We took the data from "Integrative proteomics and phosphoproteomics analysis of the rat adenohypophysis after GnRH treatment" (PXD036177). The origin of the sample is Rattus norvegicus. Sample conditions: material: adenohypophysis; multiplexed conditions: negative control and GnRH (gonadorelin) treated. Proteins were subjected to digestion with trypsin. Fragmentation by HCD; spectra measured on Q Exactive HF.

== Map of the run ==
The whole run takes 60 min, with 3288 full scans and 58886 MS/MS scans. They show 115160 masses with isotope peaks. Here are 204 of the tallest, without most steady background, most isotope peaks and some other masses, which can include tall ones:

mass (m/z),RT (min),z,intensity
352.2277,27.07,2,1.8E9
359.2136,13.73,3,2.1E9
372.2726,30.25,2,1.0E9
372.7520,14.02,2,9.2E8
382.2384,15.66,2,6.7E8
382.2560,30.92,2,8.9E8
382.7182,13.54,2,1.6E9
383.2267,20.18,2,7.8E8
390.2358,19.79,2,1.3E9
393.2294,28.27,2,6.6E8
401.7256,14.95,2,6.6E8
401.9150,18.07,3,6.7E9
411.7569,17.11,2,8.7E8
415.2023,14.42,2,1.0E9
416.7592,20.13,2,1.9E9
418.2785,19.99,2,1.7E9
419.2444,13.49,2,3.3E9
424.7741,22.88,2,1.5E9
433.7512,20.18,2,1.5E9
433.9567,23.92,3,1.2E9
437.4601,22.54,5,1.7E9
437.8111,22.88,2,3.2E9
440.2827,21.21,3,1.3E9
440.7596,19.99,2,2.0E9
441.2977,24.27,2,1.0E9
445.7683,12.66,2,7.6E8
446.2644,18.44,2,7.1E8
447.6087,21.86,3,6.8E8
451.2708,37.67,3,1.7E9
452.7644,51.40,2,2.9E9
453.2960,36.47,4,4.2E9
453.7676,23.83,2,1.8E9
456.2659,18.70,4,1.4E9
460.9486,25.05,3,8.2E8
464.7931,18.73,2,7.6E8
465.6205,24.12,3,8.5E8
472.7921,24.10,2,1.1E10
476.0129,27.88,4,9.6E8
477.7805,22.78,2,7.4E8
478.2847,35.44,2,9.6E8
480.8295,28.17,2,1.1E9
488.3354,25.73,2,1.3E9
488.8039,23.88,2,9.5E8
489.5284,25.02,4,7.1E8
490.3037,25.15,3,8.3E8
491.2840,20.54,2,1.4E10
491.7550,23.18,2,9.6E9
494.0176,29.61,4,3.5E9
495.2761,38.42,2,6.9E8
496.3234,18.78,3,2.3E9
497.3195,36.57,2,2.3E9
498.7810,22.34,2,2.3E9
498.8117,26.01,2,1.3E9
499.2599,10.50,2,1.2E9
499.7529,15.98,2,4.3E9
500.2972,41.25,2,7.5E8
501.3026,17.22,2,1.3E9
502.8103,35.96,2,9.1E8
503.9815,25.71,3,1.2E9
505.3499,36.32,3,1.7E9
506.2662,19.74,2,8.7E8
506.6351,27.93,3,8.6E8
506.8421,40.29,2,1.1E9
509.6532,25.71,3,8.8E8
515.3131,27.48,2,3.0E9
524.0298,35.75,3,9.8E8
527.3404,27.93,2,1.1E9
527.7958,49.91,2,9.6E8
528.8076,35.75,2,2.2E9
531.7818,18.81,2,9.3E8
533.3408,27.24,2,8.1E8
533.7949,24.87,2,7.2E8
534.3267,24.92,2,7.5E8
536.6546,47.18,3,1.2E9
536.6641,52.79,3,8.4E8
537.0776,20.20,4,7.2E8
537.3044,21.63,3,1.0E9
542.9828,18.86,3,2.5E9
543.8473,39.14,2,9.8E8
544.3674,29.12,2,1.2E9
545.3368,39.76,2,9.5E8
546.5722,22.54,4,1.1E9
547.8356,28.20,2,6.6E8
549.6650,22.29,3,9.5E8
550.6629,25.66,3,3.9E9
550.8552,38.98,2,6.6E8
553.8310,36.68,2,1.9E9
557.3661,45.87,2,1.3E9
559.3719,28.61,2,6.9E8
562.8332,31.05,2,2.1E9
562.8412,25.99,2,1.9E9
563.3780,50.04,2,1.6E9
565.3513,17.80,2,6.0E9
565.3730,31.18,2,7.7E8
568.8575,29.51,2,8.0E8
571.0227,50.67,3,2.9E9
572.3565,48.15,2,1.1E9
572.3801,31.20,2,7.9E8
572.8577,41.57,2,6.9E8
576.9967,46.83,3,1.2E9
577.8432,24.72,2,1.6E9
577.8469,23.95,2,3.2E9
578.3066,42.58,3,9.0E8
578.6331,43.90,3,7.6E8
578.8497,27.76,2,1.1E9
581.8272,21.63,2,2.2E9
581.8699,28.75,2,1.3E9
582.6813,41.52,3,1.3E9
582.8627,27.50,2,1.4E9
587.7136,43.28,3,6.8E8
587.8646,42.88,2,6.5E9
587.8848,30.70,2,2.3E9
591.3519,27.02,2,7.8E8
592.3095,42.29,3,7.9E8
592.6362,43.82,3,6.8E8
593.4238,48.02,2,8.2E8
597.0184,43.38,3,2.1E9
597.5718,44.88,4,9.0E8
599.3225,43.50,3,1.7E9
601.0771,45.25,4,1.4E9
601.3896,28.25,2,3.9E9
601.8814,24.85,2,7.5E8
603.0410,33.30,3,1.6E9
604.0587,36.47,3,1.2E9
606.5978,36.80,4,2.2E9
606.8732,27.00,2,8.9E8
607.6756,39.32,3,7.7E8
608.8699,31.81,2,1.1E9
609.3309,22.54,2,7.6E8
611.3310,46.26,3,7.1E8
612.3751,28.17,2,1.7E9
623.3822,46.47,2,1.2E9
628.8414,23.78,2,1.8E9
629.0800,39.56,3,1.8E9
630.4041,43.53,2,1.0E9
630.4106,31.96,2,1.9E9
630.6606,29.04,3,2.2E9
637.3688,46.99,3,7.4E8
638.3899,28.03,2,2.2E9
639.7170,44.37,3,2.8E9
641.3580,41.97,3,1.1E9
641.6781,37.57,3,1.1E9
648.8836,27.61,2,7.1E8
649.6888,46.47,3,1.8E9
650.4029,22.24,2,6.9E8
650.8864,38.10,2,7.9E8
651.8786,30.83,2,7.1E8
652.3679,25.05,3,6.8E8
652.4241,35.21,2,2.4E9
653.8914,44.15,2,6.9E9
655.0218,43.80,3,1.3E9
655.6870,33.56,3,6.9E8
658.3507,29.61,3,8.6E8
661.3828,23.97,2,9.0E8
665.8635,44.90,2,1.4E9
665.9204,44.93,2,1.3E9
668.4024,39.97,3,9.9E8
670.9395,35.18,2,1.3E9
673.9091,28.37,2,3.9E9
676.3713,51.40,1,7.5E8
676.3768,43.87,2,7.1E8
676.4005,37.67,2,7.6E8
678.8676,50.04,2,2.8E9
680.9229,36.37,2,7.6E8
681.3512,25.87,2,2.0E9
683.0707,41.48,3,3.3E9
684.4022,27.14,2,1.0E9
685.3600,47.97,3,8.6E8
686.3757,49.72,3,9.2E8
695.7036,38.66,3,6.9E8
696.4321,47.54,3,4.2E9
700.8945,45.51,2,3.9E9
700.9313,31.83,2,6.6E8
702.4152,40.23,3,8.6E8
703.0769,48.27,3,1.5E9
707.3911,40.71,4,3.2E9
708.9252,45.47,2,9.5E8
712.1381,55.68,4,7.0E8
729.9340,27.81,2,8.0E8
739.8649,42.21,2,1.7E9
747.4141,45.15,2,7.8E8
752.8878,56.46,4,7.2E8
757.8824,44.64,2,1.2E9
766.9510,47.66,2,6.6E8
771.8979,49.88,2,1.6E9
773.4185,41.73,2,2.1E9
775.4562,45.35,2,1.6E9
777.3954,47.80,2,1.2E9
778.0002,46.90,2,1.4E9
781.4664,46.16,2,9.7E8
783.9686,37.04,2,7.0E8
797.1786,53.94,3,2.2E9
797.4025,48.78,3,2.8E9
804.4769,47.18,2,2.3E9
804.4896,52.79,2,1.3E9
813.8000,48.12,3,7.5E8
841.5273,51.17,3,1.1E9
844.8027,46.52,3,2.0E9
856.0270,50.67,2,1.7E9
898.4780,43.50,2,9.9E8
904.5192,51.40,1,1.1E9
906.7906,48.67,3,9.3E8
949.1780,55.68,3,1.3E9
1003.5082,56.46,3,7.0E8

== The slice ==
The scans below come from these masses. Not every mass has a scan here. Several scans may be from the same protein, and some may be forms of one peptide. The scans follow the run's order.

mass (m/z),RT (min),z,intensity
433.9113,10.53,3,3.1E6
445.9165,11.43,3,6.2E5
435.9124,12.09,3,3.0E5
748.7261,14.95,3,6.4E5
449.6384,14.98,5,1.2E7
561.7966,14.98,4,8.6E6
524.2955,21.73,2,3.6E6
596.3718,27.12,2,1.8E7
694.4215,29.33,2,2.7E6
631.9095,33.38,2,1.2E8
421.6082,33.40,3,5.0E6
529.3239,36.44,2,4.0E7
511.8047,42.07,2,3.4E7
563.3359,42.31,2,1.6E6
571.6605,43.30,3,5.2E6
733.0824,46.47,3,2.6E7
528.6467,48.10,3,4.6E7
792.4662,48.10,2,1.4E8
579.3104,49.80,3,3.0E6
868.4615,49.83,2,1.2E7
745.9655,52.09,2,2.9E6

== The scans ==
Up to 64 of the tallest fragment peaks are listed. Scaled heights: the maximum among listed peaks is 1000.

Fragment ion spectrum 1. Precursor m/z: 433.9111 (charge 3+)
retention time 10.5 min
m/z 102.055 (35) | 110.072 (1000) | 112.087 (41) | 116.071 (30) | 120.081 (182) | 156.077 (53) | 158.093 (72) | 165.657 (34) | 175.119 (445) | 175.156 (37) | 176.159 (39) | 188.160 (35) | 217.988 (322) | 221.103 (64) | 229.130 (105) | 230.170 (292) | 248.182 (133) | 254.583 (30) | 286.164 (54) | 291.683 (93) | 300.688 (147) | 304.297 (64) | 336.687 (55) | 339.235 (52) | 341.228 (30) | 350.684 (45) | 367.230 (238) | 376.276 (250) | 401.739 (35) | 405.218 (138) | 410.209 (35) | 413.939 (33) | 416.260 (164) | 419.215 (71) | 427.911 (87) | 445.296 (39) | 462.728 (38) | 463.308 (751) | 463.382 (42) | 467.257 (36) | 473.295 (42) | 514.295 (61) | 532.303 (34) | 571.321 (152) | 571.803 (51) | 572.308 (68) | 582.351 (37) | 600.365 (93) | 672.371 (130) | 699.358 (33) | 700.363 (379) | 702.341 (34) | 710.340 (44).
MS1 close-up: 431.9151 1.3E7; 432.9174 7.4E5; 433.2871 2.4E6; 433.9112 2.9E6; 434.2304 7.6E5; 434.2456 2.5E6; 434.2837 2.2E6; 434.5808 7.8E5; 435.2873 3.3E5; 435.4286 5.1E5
Top hit: (tmt)-HFGEHSK(tmt) (95%)
Protein: Pituitary-specific positive transcription factor 1 (Pou1f1, P10037)
Peak annotations: imm(E) = 102.055, imm(H) = 110.072, imm(F) = 120.081, intact tag = 230.170, b3++ = 286.164, y3-H2O++ = 291.683, y3++ = 300.688, a1 = 339.235, b4++ = 350.684, b1 = 367.230, y1 = 376.276, b5-H2O++ = 410.209, b5++ = 419.215, parent-H2O+++ = 427.911, y2-H2O = 445.296, b6++ = 462.728, y2 = 463.308, y6++ = 467.257, b2 = 514.295, b3 = 571.321, y3-H2O = 582.351, y3 = 600.365, a4 = 672.371, b4 = 700.363

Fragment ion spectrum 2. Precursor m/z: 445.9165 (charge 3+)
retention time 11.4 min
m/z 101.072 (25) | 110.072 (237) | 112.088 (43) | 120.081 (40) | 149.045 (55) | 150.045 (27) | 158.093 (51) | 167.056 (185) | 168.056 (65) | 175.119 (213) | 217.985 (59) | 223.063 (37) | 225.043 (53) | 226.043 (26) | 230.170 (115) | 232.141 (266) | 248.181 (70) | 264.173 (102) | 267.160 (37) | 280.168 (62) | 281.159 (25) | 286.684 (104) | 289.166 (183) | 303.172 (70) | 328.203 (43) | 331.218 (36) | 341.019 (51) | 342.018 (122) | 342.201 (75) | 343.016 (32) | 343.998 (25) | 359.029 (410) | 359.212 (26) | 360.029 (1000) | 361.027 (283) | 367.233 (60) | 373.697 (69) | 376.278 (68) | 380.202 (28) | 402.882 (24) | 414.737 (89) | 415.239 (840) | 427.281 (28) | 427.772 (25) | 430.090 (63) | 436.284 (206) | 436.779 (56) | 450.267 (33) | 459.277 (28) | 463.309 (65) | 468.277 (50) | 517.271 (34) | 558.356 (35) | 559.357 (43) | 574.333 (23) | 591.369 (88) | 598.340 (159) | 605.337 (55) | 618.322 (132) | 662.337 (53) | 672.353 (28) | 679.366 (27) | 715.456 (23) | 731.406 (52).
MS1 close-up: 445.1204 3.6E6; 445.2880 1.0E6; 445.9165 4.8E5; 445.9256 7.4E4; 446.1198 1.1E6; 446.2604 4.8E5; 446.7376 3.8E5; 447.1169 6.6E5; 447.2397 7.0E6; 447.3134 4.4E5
Top hit: (tmt)-HTHITLDNR (99%)
Protein: E3 ubiquitin-protein ligase HERC2 (Herc2, A0A0G2JUC9)
Peak annotations: imm(H) = 110.072, imm(R-NH3) = 112.088, y1-NH3 = 158.093, y1 = 175.119, intact tag = 230.170, y2 = 289.166, b3++ = 303.172, b1 = 367.233, b2-H2O = 450.267, b2 = 468.277, y4 = 517.271, b3 = 605.337, y5 = 618.322, y6 = 731.406

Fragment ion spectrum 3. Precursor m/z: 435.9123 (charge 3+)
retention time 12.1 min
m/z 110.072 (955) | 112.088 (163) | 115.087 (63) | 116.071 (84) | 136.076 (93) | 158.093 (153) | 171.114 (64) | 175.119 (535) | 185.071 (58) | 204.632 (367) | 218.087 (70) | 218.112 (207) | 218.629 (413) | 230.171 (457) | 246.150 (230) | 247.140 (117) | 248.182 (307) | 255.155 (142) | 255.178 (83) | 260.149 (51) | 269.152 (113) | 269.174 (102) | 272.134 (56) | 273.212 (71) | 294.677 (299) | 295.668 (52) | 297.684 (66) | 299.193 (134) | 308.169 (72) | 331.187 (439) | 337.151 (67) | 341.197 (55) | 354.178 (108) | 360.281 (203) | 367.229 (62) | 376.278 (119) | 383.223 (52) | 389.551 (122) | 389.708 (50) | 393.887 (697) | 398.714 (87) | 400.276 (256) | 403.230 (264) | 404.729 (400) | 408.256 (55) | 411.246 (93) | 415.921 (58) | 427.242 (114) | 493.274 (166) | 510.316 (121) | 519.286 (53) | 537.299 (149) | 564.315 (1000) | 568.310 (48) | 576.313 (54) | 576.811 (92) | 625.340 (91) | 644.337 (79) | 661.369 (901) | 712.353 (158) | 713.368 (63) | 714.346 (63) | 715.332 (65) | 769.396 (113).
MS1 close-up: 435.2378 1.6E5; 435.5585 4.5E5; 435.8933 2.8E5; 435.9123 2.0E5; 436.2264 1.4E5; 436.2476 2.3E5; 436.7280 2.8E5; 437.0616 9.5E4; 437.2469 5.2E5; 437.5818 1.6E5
Top hit: (tmt)-LGHGSDVHVR (99%)
Protein: E3 ubiquitin-protein ligase HERC2 (Herc2, A0A0G2JUC9)
Peak annotations: imm(H) = 110.072, imm(R-NH3) = 112.088, y1-NH3 = 158.093, y1 = 175.119, intact tag = 230.171, b3++ = 269.174, b4++ = 297.684, b5++ = 341.197, b6-H2O++ = 389.708, b6++ = 398.714, b2 = 400.276, y3 = 411.246, y4 = 510.316, y5 = 625.340, y7 = 769.396

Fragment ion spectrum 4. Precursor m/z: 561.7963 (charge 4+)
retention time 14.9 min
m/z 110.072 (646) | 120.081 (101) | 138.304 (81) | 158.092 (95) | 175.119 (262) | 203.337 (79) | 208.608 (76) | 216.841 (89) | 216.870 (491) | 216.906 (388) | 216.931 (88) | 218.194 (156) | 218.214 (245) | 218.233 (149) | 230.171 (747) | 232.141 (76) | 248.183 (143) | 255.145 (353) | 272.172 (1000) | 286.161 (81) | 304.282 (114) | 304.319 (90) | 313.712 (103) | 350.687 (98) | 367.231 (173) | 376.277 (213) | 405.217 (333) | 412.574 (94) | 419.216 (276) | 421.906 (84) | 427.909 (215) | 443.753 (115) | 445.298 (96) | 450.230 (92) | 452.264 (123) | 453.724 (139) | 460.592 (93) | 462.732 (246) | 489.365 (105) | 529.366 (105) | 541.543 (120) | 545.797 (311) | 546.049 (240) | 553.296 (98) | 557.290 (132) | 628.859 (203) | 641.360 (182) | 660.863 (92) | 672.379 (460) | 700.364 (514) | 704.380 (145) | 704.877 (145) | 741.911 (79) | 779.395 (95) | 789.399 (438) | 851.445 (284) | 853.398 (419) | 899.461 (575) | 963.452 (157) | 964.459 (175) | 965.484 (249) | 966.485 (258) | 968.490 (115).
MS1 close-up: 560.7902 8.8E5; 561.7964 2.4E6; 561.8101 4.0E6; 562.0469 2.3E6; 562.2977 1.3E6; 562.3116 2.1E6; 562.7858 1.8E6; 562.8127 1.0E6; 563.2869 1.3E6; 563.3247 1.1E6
Relative to scan 1, the neutral mass is about 944.44 Da heavier. The peaks in common include that scan's b1, b3++, b4, b4++, b5++ and b6++.
Top hit: (tmt)-HFGEHSK(tmt)PSSQEIM(ox)R (99%)
Protein: Pituitary-specific positive transcription factor 1 (Pou1f1, P10037)
Peak annotations: imm(H) = 110.072, imm(F) = 120.081, y1-NH3 = 158.092, y1 = 175.119, intact tag = 230.171, b3++ = 286.161, b4++ = 350.687, b1 = 367.231, b5++ = 419.216, b7+++ = 427.909, b6-H2O++ = 453.724, b6++ = 462.732, parent-CH4SO++++ = 545.797, parent-CH4SO++++ iso1 = 546.049, parent-H2O++++ = 557.290, y9-CH4SO++ = 628.859, b7++ = 641.360, y9++ = 660.863, y10-CH4SO++ = 672.379, b4 = 700.364, y10++ = 704.380, y10++ iso1 = 704.877, y8-CH4SO = 899.461, y8 = 963.452, y8 iso1 = 964.459

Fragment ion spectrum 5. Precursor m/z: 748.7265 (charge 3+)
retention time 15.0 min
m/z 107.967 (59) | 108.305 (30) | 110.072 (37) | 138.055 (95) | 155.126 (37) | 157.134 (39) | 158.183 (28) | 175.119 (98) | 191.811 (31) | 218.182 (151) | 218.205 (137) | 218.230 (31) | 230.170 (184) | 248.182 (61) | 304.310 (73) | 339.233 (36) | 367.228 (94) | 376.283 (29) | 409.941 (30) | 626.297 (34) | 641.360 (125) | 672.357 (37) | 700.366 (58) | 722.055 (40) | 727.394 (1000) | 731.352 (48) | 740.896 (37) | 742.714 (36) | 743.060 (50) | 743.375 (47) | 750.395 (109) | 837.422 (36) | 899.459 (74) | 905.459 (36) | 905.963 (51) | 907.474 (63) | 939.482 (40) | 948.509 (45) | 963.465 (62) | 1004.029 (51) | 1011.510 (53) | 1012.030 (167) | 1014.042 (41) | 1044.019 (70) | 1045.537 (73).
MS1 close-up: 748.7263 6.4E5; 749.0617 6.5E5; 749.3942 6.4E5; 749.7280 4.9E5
Same neutral mass as scan 4, at another charge and at about the same time. The peaks in common include scan 4's b1, b4, b7++, y1 and y8.
Top hit: (tmt)-HFGEHSK(tmt)PSSQEIM(ox)R (90%)
Protein: Pituitary-specific positive transcription factor 1 (Pou1f1, P10037)
Peak annotations: imm(H) = 110.072, y1 = 175.119, intact tag = 230.170, a1 = 339.233, b1 = 367.228, b7++ = 641.360, b4 = 700.366, parent-CH4SO+++ = 727.394, parent-H2O+++ = 742.714, parent-NH3+++ = 743.060, b5 = 837.422, y8-CH4SO = 899.459, b12++ = 905.459, b12++ iso1 = 905.963, y14-CH4SO++ = 907.474, y14++ = 939.482, y8 = 963.465

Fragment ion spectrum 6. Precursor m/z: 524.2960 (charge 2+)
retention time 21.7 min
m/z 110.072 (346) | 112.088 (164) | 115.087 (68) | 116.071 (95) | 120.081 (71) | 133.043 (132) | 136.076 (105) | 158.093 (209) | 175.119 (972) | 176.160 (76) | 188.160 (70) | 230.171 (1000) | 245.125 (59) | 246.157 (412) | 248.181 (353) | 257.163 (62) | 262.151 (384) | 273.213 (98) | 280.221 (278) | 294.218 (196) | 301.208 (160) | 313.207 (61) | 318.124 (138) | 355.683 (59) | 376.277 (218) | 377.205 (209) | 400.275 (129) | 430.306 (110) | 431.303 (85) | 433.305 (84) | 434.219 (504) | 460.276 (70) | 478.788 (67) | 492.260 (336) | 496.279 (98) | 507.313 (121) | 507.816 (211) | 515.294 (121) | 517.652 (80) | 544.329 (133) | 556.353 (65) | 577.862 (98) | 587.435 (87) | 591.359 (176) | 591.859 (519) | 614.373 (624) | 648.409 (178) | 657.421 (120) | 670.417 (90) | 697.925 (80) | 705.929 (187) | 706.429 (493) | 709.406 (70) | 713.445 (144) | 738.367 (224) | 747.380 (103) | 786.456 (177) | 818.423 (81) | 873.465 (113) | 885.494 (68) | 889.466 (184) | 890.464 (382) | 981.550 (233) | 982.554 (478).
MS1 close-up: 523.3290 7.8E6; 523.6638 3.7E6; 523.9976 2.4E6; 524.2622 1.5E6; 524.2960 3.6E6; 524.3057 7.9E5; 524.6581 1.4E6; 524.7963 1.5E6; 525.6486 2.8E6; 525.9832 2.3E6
Top hit: (tmt)-AVVDVC(cam)R (98%)
Protein: E3 ubiquitin-protein ligase HERC2 (Herc2, A0A0G2JUC9)
Peak annotations: imm(R-NH3) = 112.088, imm(C(cam)) = 133.043, y1-NH3 = 158.093, y1 = 175.119, intact tag = 230.171, a1 = 273.213, b1 = 301.208, y2-NH3 = 318.124, b2 = 400.275, y3 = 434.219, parent-H2O++ = 515.294, b4 = 614.373, b5 = 713.445, y6 = 747.380, b6 = 873.465

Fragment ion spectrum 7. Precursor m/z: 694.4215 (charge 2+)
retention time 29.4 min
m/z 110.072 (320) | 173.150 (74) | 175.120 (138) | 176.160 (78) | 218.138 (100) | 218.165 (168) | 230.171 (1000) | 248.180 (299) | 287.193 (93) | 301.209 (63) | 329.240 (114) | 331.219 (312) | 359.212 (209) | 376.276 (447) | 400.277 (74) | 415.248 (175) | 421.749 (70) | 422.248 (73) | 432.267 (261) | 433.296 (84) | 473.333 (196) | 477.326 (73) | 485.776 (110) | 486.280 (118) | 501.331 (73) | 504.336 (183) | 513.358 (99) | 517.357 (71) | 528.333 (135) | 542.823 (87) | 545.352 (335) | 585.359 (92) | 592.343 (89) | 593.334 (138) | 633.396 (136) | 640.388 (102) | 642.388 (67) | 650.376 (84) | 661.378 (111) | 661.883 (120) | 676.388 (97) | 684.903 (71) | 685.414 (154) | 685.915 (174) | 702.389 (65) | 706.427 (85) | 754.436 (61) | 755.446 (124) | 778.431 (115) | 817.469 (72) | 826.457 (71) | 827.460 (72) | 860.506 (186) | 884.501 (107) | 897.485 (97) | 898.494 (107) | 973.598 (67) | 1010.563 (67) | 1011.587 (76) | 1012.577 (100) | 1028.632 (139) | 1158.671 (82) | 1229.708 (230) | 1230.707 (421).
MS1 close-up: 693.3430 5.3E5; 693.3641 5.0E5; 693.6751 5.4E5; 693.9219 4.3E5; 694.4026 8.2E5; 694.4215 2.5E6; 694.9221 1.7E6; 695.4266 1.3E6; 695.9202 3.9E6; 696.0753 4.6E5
Top hit: (tmt)-GQLGGIEGAK(tmt) (99%)
Protein: E3 ubiquitin-protein ligase HERC2 (Herc2, A0A0G2JUC9)
Peak annotations: intact tag = 230.171, b1 = 287.193, y1 = 376.276, b2 = 415.248, y7-H2O++ = 421.749, y7-NH3++ = 422.248, y3 = 504.336, b3 = 528.333, y9-NH3++ = 542.823, b4 = 585.359, b5 = 642.388, parent-H2O++ = 685.414, parent-NH3++ = 685.915, y7 = 860.506, b7 = 884.501, y8 = 973.598, b9 = 1012.577

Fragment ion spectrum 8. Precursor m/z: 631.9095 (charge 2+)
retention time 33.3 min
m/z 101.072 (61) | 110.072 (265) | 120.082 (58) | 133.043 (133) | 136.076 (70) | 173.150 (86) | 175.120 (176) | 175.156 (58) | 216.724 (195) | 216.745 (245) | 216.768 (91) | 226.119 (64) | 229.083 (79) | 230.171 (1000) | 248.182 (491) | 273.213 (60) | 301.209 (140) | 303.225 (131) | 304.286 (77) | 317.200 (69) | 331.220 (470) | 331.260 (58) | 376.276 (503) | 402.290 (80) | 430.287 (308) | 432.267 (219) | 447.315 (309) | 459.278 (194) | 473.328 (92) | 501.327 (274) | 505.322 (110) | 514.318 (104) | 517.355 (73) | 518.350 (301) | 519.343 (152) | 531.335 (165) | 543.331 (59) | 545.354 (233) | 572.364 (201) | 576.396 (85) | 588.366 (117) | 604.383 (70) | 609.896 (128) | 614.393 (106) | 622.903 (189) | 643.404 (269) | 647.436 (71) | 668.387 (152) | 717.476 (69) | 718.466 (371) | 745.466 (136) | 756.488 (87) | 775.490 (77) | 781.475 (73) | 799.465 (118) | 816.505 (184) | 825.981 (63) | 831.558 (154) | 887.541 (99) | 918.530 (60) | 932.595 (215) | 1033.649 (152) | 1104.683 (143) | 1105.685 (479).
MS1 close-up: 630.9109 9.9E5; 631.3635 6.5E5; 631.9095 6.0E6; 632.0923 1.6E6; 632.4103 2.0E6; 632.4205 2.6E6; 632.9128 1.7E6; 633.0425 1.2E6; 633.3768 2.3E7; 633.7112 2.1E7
Top hit: (tmt)-TTISIAAK(tmt) (99%)
Protein: Pituitary-specific positive transcription factor 1 (Pou1f1, P10037)
Peak annotations: intact tag = 230.171, a1 = 303.225, b1 = 331.220, y1 = 376.276, y2-NH3 = 430.287, b2 = 432.267, y2 = 447.315, y3-NH3 = 501.327, a3 = 517.355, y3 = 518.350, b3 = 545.354, parent-H2O++ = 622.903, a5 = 717.476, y5 = 718.466, b5 = 745.466, b6 = 816.505, y6 = 831.558, b7 = 887.541, y7 = 932.595
Apparently also in the isolation window: (tmt)-TQIAIC(cam)PNNHEVHIYEK(tmt) [z=4] - b2 = 459.278, y2 = 505.322, b3 = 572.364, y3 = 668.387, b5 = 756.488, y5 = 918.530

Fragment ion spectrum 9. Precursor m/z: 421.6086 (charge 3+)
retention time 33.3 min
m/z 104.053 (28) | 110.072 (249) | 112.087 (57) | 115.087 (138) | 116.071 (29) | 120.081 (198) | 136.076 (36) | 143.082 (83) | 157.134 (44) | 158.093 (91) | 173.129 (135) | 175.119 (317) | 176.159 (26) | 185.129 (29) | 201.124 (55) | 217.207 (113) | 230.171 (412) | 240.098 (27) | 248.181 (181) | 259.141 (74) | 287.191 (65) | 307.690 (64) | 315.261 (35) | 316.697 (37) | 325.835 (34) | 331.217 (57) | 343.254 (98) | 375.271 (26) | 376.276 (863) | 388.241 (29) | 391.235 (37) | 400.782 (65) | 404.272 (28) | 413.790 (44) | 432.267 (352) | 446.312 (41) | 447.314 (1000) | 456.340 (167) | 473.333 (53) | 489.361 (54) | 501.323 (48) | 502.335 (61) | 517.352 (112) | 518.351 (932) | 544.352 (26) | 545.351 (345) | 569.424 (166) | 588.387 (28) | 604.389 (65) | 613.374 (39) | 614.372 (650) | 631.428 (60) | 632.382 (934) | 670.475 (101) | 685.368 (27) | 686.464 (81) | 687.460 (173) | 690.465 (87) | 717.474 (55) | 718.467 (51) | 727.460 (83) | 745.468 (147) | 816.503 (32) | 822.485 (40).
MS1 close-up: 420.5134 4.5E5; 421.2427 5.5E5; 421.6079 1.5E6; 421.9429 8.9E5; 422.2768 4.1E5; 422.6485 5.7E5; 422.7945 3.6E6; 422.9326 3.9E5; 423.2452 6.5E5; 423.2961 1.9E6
The same neutral mass as scan 8, at another charge and at about the same time. The peaks in common include scan 8's b2, b3, b5, b6, y1, y2, y3 and y5.
Top hit: (tmt)-TTISIAAK(tmt) (99%)
Protein: Pituitary-specific positive transcription factor 1 (Pou1f1, P10037)
Peak annotations: internal AA-CO = 115.087, internal AA = 143.082, internal IA-CO = 157.134, internal IS-CO = 173.129, internal IA = 185.129, internal IS = 201.124, intact tag = 230.171, b1 = 331.217, y1 = 376.276, a2 = 404.272, b2 = 432.267, y2 = 447.314, y3-NH3 = 501.323, a3 = 517.352, y3 = 518.351, b3 = 545.351, a4 = 604.389, b4-H2O = 614.372, b4 = 632.382, a5 = 717.474, y5 = 718.467, b5-H2O = 727.460, b5 = 745.468, b6 = 816.503

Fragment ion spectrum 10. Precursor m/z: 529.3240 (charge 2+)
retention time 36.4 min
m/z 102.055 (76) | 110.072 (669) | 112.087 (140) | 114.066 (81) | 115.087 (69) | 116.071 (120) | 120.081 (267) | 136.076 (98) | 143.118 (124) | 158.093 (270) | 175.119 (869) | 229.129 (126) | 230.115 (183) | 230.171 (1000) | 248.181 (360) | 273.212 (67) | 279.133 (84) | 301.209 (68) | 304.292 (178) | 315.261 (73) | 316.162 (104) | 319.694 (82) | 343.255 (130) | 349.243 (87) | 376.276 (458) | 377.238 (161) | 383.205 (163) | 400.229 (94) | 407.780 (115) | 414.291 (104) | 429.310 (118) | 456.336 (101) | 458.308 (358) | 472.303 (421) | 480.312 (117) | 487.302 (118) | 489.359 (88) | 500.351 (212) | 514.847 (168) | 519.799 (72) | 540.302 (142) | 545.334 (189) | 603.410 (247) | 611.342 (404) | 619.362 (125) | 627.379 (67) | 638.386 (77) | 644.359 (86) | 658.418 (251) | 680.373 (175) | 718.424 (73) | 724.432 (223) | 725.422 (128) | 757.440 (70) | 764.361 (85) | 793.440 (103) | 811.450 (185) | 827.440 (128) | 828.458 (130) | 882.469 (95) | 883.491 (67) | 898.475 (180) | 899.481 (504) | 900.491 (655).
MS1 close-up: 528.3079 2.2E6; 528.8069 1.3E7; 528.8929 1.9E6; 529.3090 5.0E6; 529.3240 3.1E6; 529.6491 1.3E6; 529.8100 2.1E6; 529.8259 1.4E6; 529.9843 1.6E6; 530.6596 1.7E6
Top hit: (tmt)-AIMLPGAR (98%)
Protein: 5'-3' exoribonuclease (Xrn2, A6K799)
Peak annotations: imm(R-NH3) = 112.087, y1-NH3 = 158.093, y1 = 175.119, y2-NH3 = 229.129, intact tag = 230.171, a1 = 273.212, b1 = 301.209, y4-NH3 = 383.205, y4 = 400.229, b2 = 414.291, b3 = 545.334, y6 = 644.359, b4 = 658.418, y7 = 757.440

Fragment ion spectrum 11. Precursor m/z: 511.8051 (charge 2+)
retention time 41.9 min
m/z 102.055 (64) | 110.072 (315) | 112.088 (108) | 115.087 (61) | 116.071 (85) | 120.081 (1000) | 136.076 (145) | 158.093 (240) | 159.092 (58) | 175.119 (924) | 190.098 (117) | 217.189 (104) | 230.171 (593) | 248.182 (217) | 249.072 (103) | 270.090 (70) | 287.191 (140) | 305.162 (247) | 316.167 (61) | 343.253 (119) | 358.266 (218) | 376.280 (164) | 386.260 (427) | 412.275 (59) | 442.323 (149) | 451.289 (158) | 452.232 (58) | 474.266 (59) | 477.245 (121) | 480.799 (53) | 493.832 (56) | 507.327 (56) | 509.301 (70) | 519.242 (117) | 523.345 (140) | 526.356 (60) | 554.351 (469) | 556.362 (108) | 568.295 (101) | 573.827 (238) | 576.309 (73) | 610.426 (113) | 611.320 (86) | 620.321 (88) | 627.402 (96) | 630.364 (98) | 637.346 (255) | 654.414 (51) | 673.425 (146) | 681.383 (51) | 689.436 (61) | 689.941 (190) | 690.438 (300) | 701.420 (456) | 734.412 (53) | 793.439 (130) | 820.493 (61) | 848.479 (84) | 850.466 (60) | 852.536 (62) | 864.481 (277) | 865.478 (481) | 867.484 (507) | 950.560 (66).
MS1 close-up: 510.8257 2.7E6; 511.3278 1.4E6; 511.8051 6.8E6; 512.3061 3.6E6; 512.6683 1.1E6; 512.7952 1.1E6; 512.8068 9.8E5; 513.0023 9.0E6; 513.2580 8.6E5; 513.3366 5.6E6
Top hit: (tmt)-GVPAFFR (98%)
Protein: 5'-3' exoribonuclease (Xrn2, A6K799)
Peak annotations: imm(R-NH3) = 112.088, imm(F) = 120.081, y1-NH3 = 158.093, y1 = 175.119, intact tag = 230.171, b1 = 287.191, y2-NH3 = 305.162, internal PAF = 316.167, a2 = 358.266, b2 = 386.260, y3-NH3 = 452.232, a4 = 526.356, b4 = 554.351, y5-NH3 = 620.321, y5 = 637.346, a5 = 673.425, b5 = 701.420, a6 = 820.493, b6 = 848.479

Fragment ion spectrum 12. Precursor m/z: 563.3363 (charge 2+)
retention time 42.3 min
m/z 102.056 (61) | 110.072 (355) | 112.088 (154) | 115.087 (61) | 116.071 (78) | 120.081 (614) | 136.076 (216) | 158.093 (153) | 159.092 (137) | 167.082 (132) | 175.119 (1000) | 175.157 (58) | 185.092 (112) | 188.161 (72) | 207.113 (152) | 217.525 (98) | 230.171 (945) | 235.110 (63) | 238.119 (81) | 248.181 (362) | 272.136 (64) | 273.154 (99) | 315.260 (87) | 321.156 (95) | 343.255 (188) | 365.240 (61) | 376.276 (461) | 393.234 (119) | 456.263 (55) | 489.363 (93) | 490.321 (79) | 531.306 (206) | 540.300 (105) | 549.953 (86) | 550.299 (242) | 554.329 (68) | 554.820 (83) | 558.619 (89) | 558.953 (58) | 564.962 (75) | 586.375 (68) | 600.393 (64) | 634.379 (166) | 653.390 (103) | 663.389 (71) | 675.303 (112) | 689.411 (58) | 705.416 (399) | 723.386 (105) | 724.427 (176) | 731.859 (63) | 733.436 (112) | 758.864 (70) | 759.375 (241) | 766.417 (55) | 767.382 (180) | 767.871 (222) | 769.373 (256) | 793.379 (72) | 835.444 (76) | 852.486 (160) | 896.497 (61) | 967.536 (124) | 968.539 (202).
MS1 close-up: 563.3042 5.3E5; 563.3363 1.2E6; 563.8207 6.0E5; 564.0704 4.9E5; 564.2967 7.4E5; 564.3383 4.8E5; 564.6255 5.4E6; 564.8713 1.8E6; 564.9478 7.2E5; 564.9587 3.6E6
Top hit: (tmt)-YFIALNR (95%)
Protein: E3 ubiquitin-protein ligase HERC2 (Herc2, A0A0G2JUC9)
Peak annotations: imm(R-NH3) = 112.088, imm(F) = 120.081, imm(Y) = 136.076, y1-NH3 = 158.093, y1 = 175.119, intact tag = 230.171, y2-NH3 = 272.136, a1 = 365.240, b1 = 393.234, y4-NH3 = 456.263, b2 = 540.300, parent-H2O++ = 554.329, parent-NH3++ = 554.820, y5 = 586.375, b3 = 653.390, b4 = 724.427, y6 = 733.436

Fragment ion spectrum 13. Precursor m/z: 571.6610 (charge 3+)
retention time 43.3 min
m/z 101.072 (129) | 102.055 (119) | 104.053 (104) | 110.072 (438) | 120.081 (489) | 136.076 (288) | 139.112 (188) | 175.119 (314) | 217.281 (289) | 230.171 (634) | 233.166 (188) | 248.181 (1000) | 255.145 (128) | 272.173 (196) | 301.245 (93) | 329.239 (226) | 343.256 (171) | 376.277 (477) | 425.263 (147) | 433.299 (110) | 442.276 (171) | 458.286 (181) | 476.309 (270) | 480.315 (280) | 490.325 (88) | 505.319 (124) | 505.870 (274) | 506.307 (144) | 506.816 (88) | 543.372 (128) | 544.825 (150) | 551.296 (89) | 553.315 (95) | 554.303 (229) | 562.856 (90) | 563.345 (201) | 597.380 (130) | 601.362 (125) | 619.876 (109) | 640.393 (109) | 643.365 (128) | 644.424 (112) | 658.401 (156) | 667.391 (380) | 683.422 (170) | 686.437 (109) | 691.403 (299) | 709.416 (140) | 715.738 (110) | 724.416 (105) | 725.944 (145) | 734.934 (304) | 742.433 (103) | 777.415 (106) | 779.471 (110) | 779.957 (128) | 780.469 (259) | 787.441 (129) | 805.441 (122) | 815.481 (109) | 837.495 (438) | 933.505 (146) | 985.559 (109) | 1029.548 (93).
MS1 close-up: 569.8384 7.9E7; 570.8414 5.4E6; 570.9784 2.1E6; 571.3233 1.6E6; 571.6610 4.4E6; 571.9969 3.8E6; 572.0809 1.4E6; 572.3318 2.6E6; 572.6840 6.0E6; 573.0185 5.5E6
Top hit: (tmt)-VFSQNAGLLEHLR (99%)
Protein: Zinc finger and SCAN domain containing 26 (Zscan26, A0ABK0L057)
Peak annotations: imm(Q) = 101.072, imm(E) = 102.055, imm(H) = 110.072, imm(F) = 120.081, y1 = 175.119, intact tag = 230.171, a1 = 301.245, b1 = 329.239, y3 = 425.263, b2 = 476.309, y4 = 554.303, b3 = 563.345, y5 = 667.391, b4 = 691.403, y6 = 780.469, b5-H2O = 787.441, b5 = 805.441, y7 = 837.495, b7 = 933.505, b8-NH3 = 1029.548

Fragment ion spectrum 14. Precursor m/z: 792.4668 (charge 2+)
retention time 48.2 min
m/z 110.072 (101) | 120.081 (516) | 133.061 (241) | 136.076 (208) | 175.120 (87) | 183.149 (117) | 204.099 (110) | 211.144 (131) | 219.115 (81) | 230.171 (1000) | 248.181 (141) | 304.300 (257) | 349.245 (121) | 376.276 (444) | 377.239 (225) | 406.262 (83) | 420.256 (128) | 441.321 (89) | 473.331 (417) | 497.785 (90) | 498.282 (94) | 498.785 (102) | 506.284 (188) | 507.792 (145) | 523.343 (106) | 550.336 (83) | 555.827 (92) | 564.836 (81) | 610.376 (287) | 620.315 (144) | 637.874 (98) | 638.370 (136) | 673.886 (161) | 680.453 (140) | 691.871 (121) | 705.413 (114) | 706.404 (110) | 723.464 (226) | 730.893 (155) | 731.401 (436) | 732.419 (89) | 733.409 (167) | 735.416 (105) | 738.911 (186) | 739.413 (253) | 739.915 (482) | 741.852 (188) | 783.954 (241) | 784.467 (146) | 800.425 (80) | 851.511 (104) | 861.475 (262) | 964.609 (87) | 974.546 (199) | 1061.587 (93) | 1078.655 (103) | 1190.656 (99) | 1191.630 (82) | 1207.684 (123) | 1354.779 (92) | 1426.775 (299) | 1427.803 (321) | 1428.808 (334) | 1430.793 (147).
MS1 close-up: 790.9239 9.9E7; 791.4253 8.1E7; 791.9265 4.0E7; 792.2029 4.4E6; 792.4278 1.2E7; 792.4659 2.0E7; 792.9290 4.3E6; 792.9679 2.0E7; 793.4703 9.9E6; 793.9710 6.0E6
Top hit: (tmt)-FENLQLSFK(tmt) (99%)
Protein: Pituitary-specific positive transcription factor 1 (Pou1f1, P10037)
Peak annotations: imm(F) = 120.081, intact tag = 230.171, a1 = 349.245, y1 = 376.276, b1 = 377.239, b2 = 506.284, y2 = 523.343, y3 = 610.376, b3 = 620.315, a4 = 705.413, y4 = 723.464, b4 = 733.409, parent-NH3++ = 783.954, y5 = 851.511, b5 = 861.475, y6 = 964.609, b6 = 974.546, b7 = 1061.587, y7 = 1078.655, b8-H2O = 1190.656, b8-NH3 = 1191.630, y8 = 1207.684

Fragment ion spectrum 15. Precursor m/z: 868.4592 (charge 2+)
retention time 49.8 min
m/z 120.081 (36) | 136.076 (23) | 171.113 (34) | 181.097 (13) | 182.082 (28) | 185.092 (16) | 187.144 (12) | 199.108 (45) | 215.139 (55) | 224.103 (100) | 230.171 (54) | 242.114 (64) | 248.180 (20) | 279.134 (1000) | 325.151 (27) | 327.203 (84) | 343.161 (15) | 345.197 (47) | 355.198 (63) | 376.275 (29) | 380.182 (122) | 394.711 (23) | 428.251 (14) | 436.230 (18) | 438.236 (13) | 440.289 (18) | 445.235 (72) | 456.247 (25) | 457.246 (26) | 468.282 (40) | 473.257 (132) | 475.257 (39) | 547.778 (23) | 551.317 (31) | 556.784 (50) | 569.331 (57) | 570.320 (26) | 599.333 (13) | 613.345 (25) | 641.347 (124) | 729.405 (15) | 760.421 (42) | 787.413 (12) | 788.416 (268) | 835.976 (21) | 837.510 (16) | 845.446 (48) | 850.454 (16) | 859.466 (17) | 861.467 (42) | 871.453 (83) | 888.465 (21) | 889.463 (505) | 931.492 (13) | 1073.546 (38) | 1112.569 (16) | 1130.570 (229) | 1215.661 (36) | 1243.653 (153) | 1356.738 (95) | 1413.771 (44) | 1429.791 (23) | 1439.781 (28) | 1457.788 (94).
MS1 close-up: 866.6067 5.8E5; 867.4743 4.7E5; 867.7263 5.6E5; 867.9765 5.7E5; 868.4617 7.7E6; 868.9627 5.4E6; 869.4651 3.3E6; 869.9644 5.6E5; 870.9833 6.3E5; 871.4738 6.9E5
Top hit: (tmt)-DQPAFTPSGILTPY (99%)
Protein: 5'-3' exoribonuclease (Xrn2, A6K799)
Peak annotations: imm(F) = 120.081, imm(Y) = 136.076, internal GI = 171.113, internal TP-H2O = 181.097, y1 = 182.082, internal PS = 185.092, internal LT-CO = 187.144, internal TP = 199.108, internal LT = 215.139, internal PSG-H2O = 224.103, intact tag = 230.171, internal PSG = 242.114, y2 = 279.134, internal TPSG = 343.161, b1 = 345.197, internal PSGI = 355.198, y3 = 380.182, internal PSGIL = 468.282, b2 = 473.257, y4-H2O = 475.257, internal PSGILT = 569.331, b4 = 641.347, a5 = 760.421, b5 = 788.416, a6 = 861.467, b6-H2O = 871.453, b6 = 889.463, b8 = 1073.546, b9-H2O = 1112.569, b9 = 1130.570, a10 = 1215.661, b10 = 1243.653, b11 = 1356.738, a12 = 1429.791, b12-H2O = 1439.781, b12 = 1457.788

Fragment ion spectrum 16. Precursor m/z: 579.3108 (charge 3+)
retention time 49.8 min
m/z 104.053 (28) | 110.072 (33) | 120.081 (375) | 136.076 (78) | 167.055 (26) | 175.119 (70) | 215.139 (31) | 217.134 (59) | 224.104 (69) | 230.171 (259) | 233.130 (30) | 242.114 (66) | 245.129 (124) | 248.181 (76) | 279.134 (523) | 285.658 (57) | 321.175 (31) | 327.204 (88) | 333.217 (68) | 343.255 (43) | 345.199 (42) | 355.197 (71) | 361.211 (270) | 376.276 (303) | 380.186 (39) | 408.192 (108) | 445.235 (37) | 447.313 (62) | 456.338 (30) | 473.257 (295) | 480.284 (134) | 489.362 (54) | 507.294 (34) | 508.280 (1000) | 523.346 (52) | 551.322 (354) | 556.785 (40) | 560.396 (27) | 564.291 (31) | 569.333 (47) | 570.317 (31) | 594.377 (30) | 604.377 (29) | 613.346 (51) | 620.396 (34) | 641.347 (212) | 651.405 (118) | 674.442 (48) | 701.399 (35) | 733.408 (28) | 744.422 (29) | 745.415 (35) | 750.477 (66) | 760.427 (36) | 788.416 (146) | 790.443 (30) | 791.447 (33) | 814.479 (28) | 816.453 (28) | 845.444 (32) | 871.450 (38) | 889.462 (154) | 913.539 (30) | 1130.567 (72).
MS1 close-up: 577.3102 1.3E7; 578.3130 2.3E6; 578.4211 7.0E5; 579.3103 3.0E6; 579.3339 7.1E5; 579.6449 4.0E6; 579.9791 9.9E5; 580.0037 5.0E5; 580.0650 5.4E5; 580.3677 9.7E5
Same neutral mass as scan 15, in a different charge state and at about the same time. The peaks in common include that scan's b1, b2, b4, b5, b6, b9, y2 and y3.
Top hit: (tmt)-DQPAFTPSGILTPY (99%)
Protein: 5'-3' exoribonuclease (Xrn2, A6K799)
Peak annotations: imm(F) = 120.081, imm(Y) = 136.076, internal PSG-H2O = 224.104, intact tag = 230.171, internal PSG = 242.114, y2 = 279.134, b1 = 345.199, internal PSGI = 355.197, y3 = 380.186, b2 = 473.257, internal PSGILT = 569.333, b3 = 570.317, b4 = 641.347, b5 = 788.416, b6-H2O = 871.450, b6 = 889.462, b9 = 1130.567

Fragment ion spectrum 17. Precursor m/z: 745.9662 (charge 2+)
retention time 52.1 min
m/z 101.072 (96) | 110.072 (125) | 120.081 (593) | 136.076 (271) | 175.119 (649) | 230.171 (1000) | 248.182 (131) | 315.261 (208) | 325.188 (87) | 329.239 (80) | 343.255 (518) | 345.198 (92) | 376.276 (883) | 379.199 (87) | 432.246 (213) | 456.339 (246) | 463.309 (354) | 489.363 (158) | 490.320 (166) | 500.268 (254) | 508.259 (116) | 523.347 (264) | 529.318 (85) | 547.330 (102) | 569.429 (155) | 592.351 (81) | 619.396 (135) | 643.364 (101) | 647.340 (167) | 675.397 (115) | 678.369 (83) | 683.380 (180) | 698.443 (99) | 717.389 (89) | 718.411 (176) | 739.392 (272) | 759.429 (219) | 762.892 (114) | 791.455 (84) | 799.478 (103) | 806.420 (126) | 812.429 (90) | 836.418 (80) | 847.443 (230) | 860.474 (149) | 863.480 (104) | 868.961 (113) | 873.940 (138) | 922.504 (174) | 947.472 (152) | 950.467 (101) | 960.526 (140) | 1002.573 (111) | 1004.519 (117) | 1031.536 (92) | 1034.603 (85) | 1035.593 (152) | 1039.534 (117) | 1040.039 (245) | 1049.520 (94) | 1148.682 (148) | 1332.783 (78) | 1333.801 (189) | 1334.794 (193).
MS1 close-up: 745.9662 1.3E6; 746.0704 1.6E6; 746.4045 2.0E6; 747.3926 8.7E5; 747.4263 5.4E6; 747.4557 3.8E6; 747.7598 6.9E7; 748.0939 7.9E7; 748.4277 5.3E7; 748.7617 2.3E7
Top hit: (tmt)-LLLC(cam)C(cam)LLK(tmt) (99%)
Protein: E3 ubiquitin-protein ligase HERC2 (Herc2, A0A0G2JUC9)
Peak annotations: intact tag = 230.171, a1 = 315.261, b1 = 343.255, y1 = 376.276, b2 = 456.339, y2 = 489.363, b3 = 569.429, y5 = 922.504, b6 = 1002.573, y6 = 1035.593, y7 = 1148.682

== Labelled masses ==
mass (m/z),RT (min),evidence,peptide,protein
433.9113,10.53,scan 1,(tmt)-HFGEHSK(tmt),Pou1f1
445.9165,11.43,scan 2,(tmt)-HTHITLDNR,Herc2
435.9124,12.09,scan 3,(tmt)-LGHGSDVHVR,Herc2
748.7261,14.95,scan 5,(tmt)-HFGEHSK(tmt)PSSQEIM(ox)R,Pou1f1
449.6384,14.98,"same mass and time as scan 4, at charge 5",(tmt)-HFGEHSK(tmt)PSSQEIM(ox)R,Pou1f1
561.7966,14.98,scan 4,(tmt)-HFGEHSK(tmt)PSSQEIM(ox)R,Pou1f1
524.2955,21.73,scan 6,(tmt)-AVVDVC(cam)R,Herc2
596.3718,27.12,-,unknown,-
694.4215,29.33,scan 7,(tmt)-GQLGGIEGAK(tmt),Herc2
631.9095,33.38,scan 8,(tmt)-TTISIAAK(tmt),Pou1f1
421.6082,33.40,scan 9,(tmt)-TTISIAAK(tmt),Pou1f1
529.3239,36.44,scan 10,(tmt)-AIMLPGAR,Xrn2
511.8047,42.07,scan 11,(tmt)-GVPAFFR,Xrn2
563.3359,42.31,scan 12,(tmt)-YFIALNR,Herc2
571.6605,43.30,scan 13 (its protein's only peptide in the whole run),(tmt)-VFSQNAGLLEHLR,Zscan26 (rests on one peptide)
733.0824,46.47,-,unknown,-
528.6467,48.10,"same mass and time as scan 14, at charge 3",(tmt)-FENLQLSFK(tmt),Pou1f1
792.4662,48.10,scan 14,(tmt)-FENLQLSFK(tmt),Pou1f1
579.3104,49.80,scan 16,(tmt)-DQPAFTPSGILTPY,Xrn2
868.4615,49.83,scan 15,(tmt)-DQPAFTPSGILTPY,Xrn2
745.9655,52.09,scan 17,(tmt)-LLLC(cam)C(cam)LLK(tmt),Herc2

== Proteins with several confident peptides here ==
- Scans 1, 4, 5, 8, 9 and 14: 4 peptides of Pituitary-specific positive transcription factor 1 (Pou1f1, P10037). These scans cover residues 173-181, 219-226 and 232-246 of its 291 residues.
- Scans 2, 3, 6, 7, 12 and 17: 6 peptides of E3 ubiquitin-protein ligase HERC2 (Herc2, A0A0G2JUC9). These scans cover residues 151-157, 1440-1447, 1477-1483, 3238-3247, 3965-3974 and 4621-4629 of its 4836 residues.
- Scans 10, 11, 15 and 16: 3 peptides of 5'-3' exoribonuclease (Xrn2, A6K799). These scans cover residues 2-8, 428-441 and 768-775 of its 951 residues.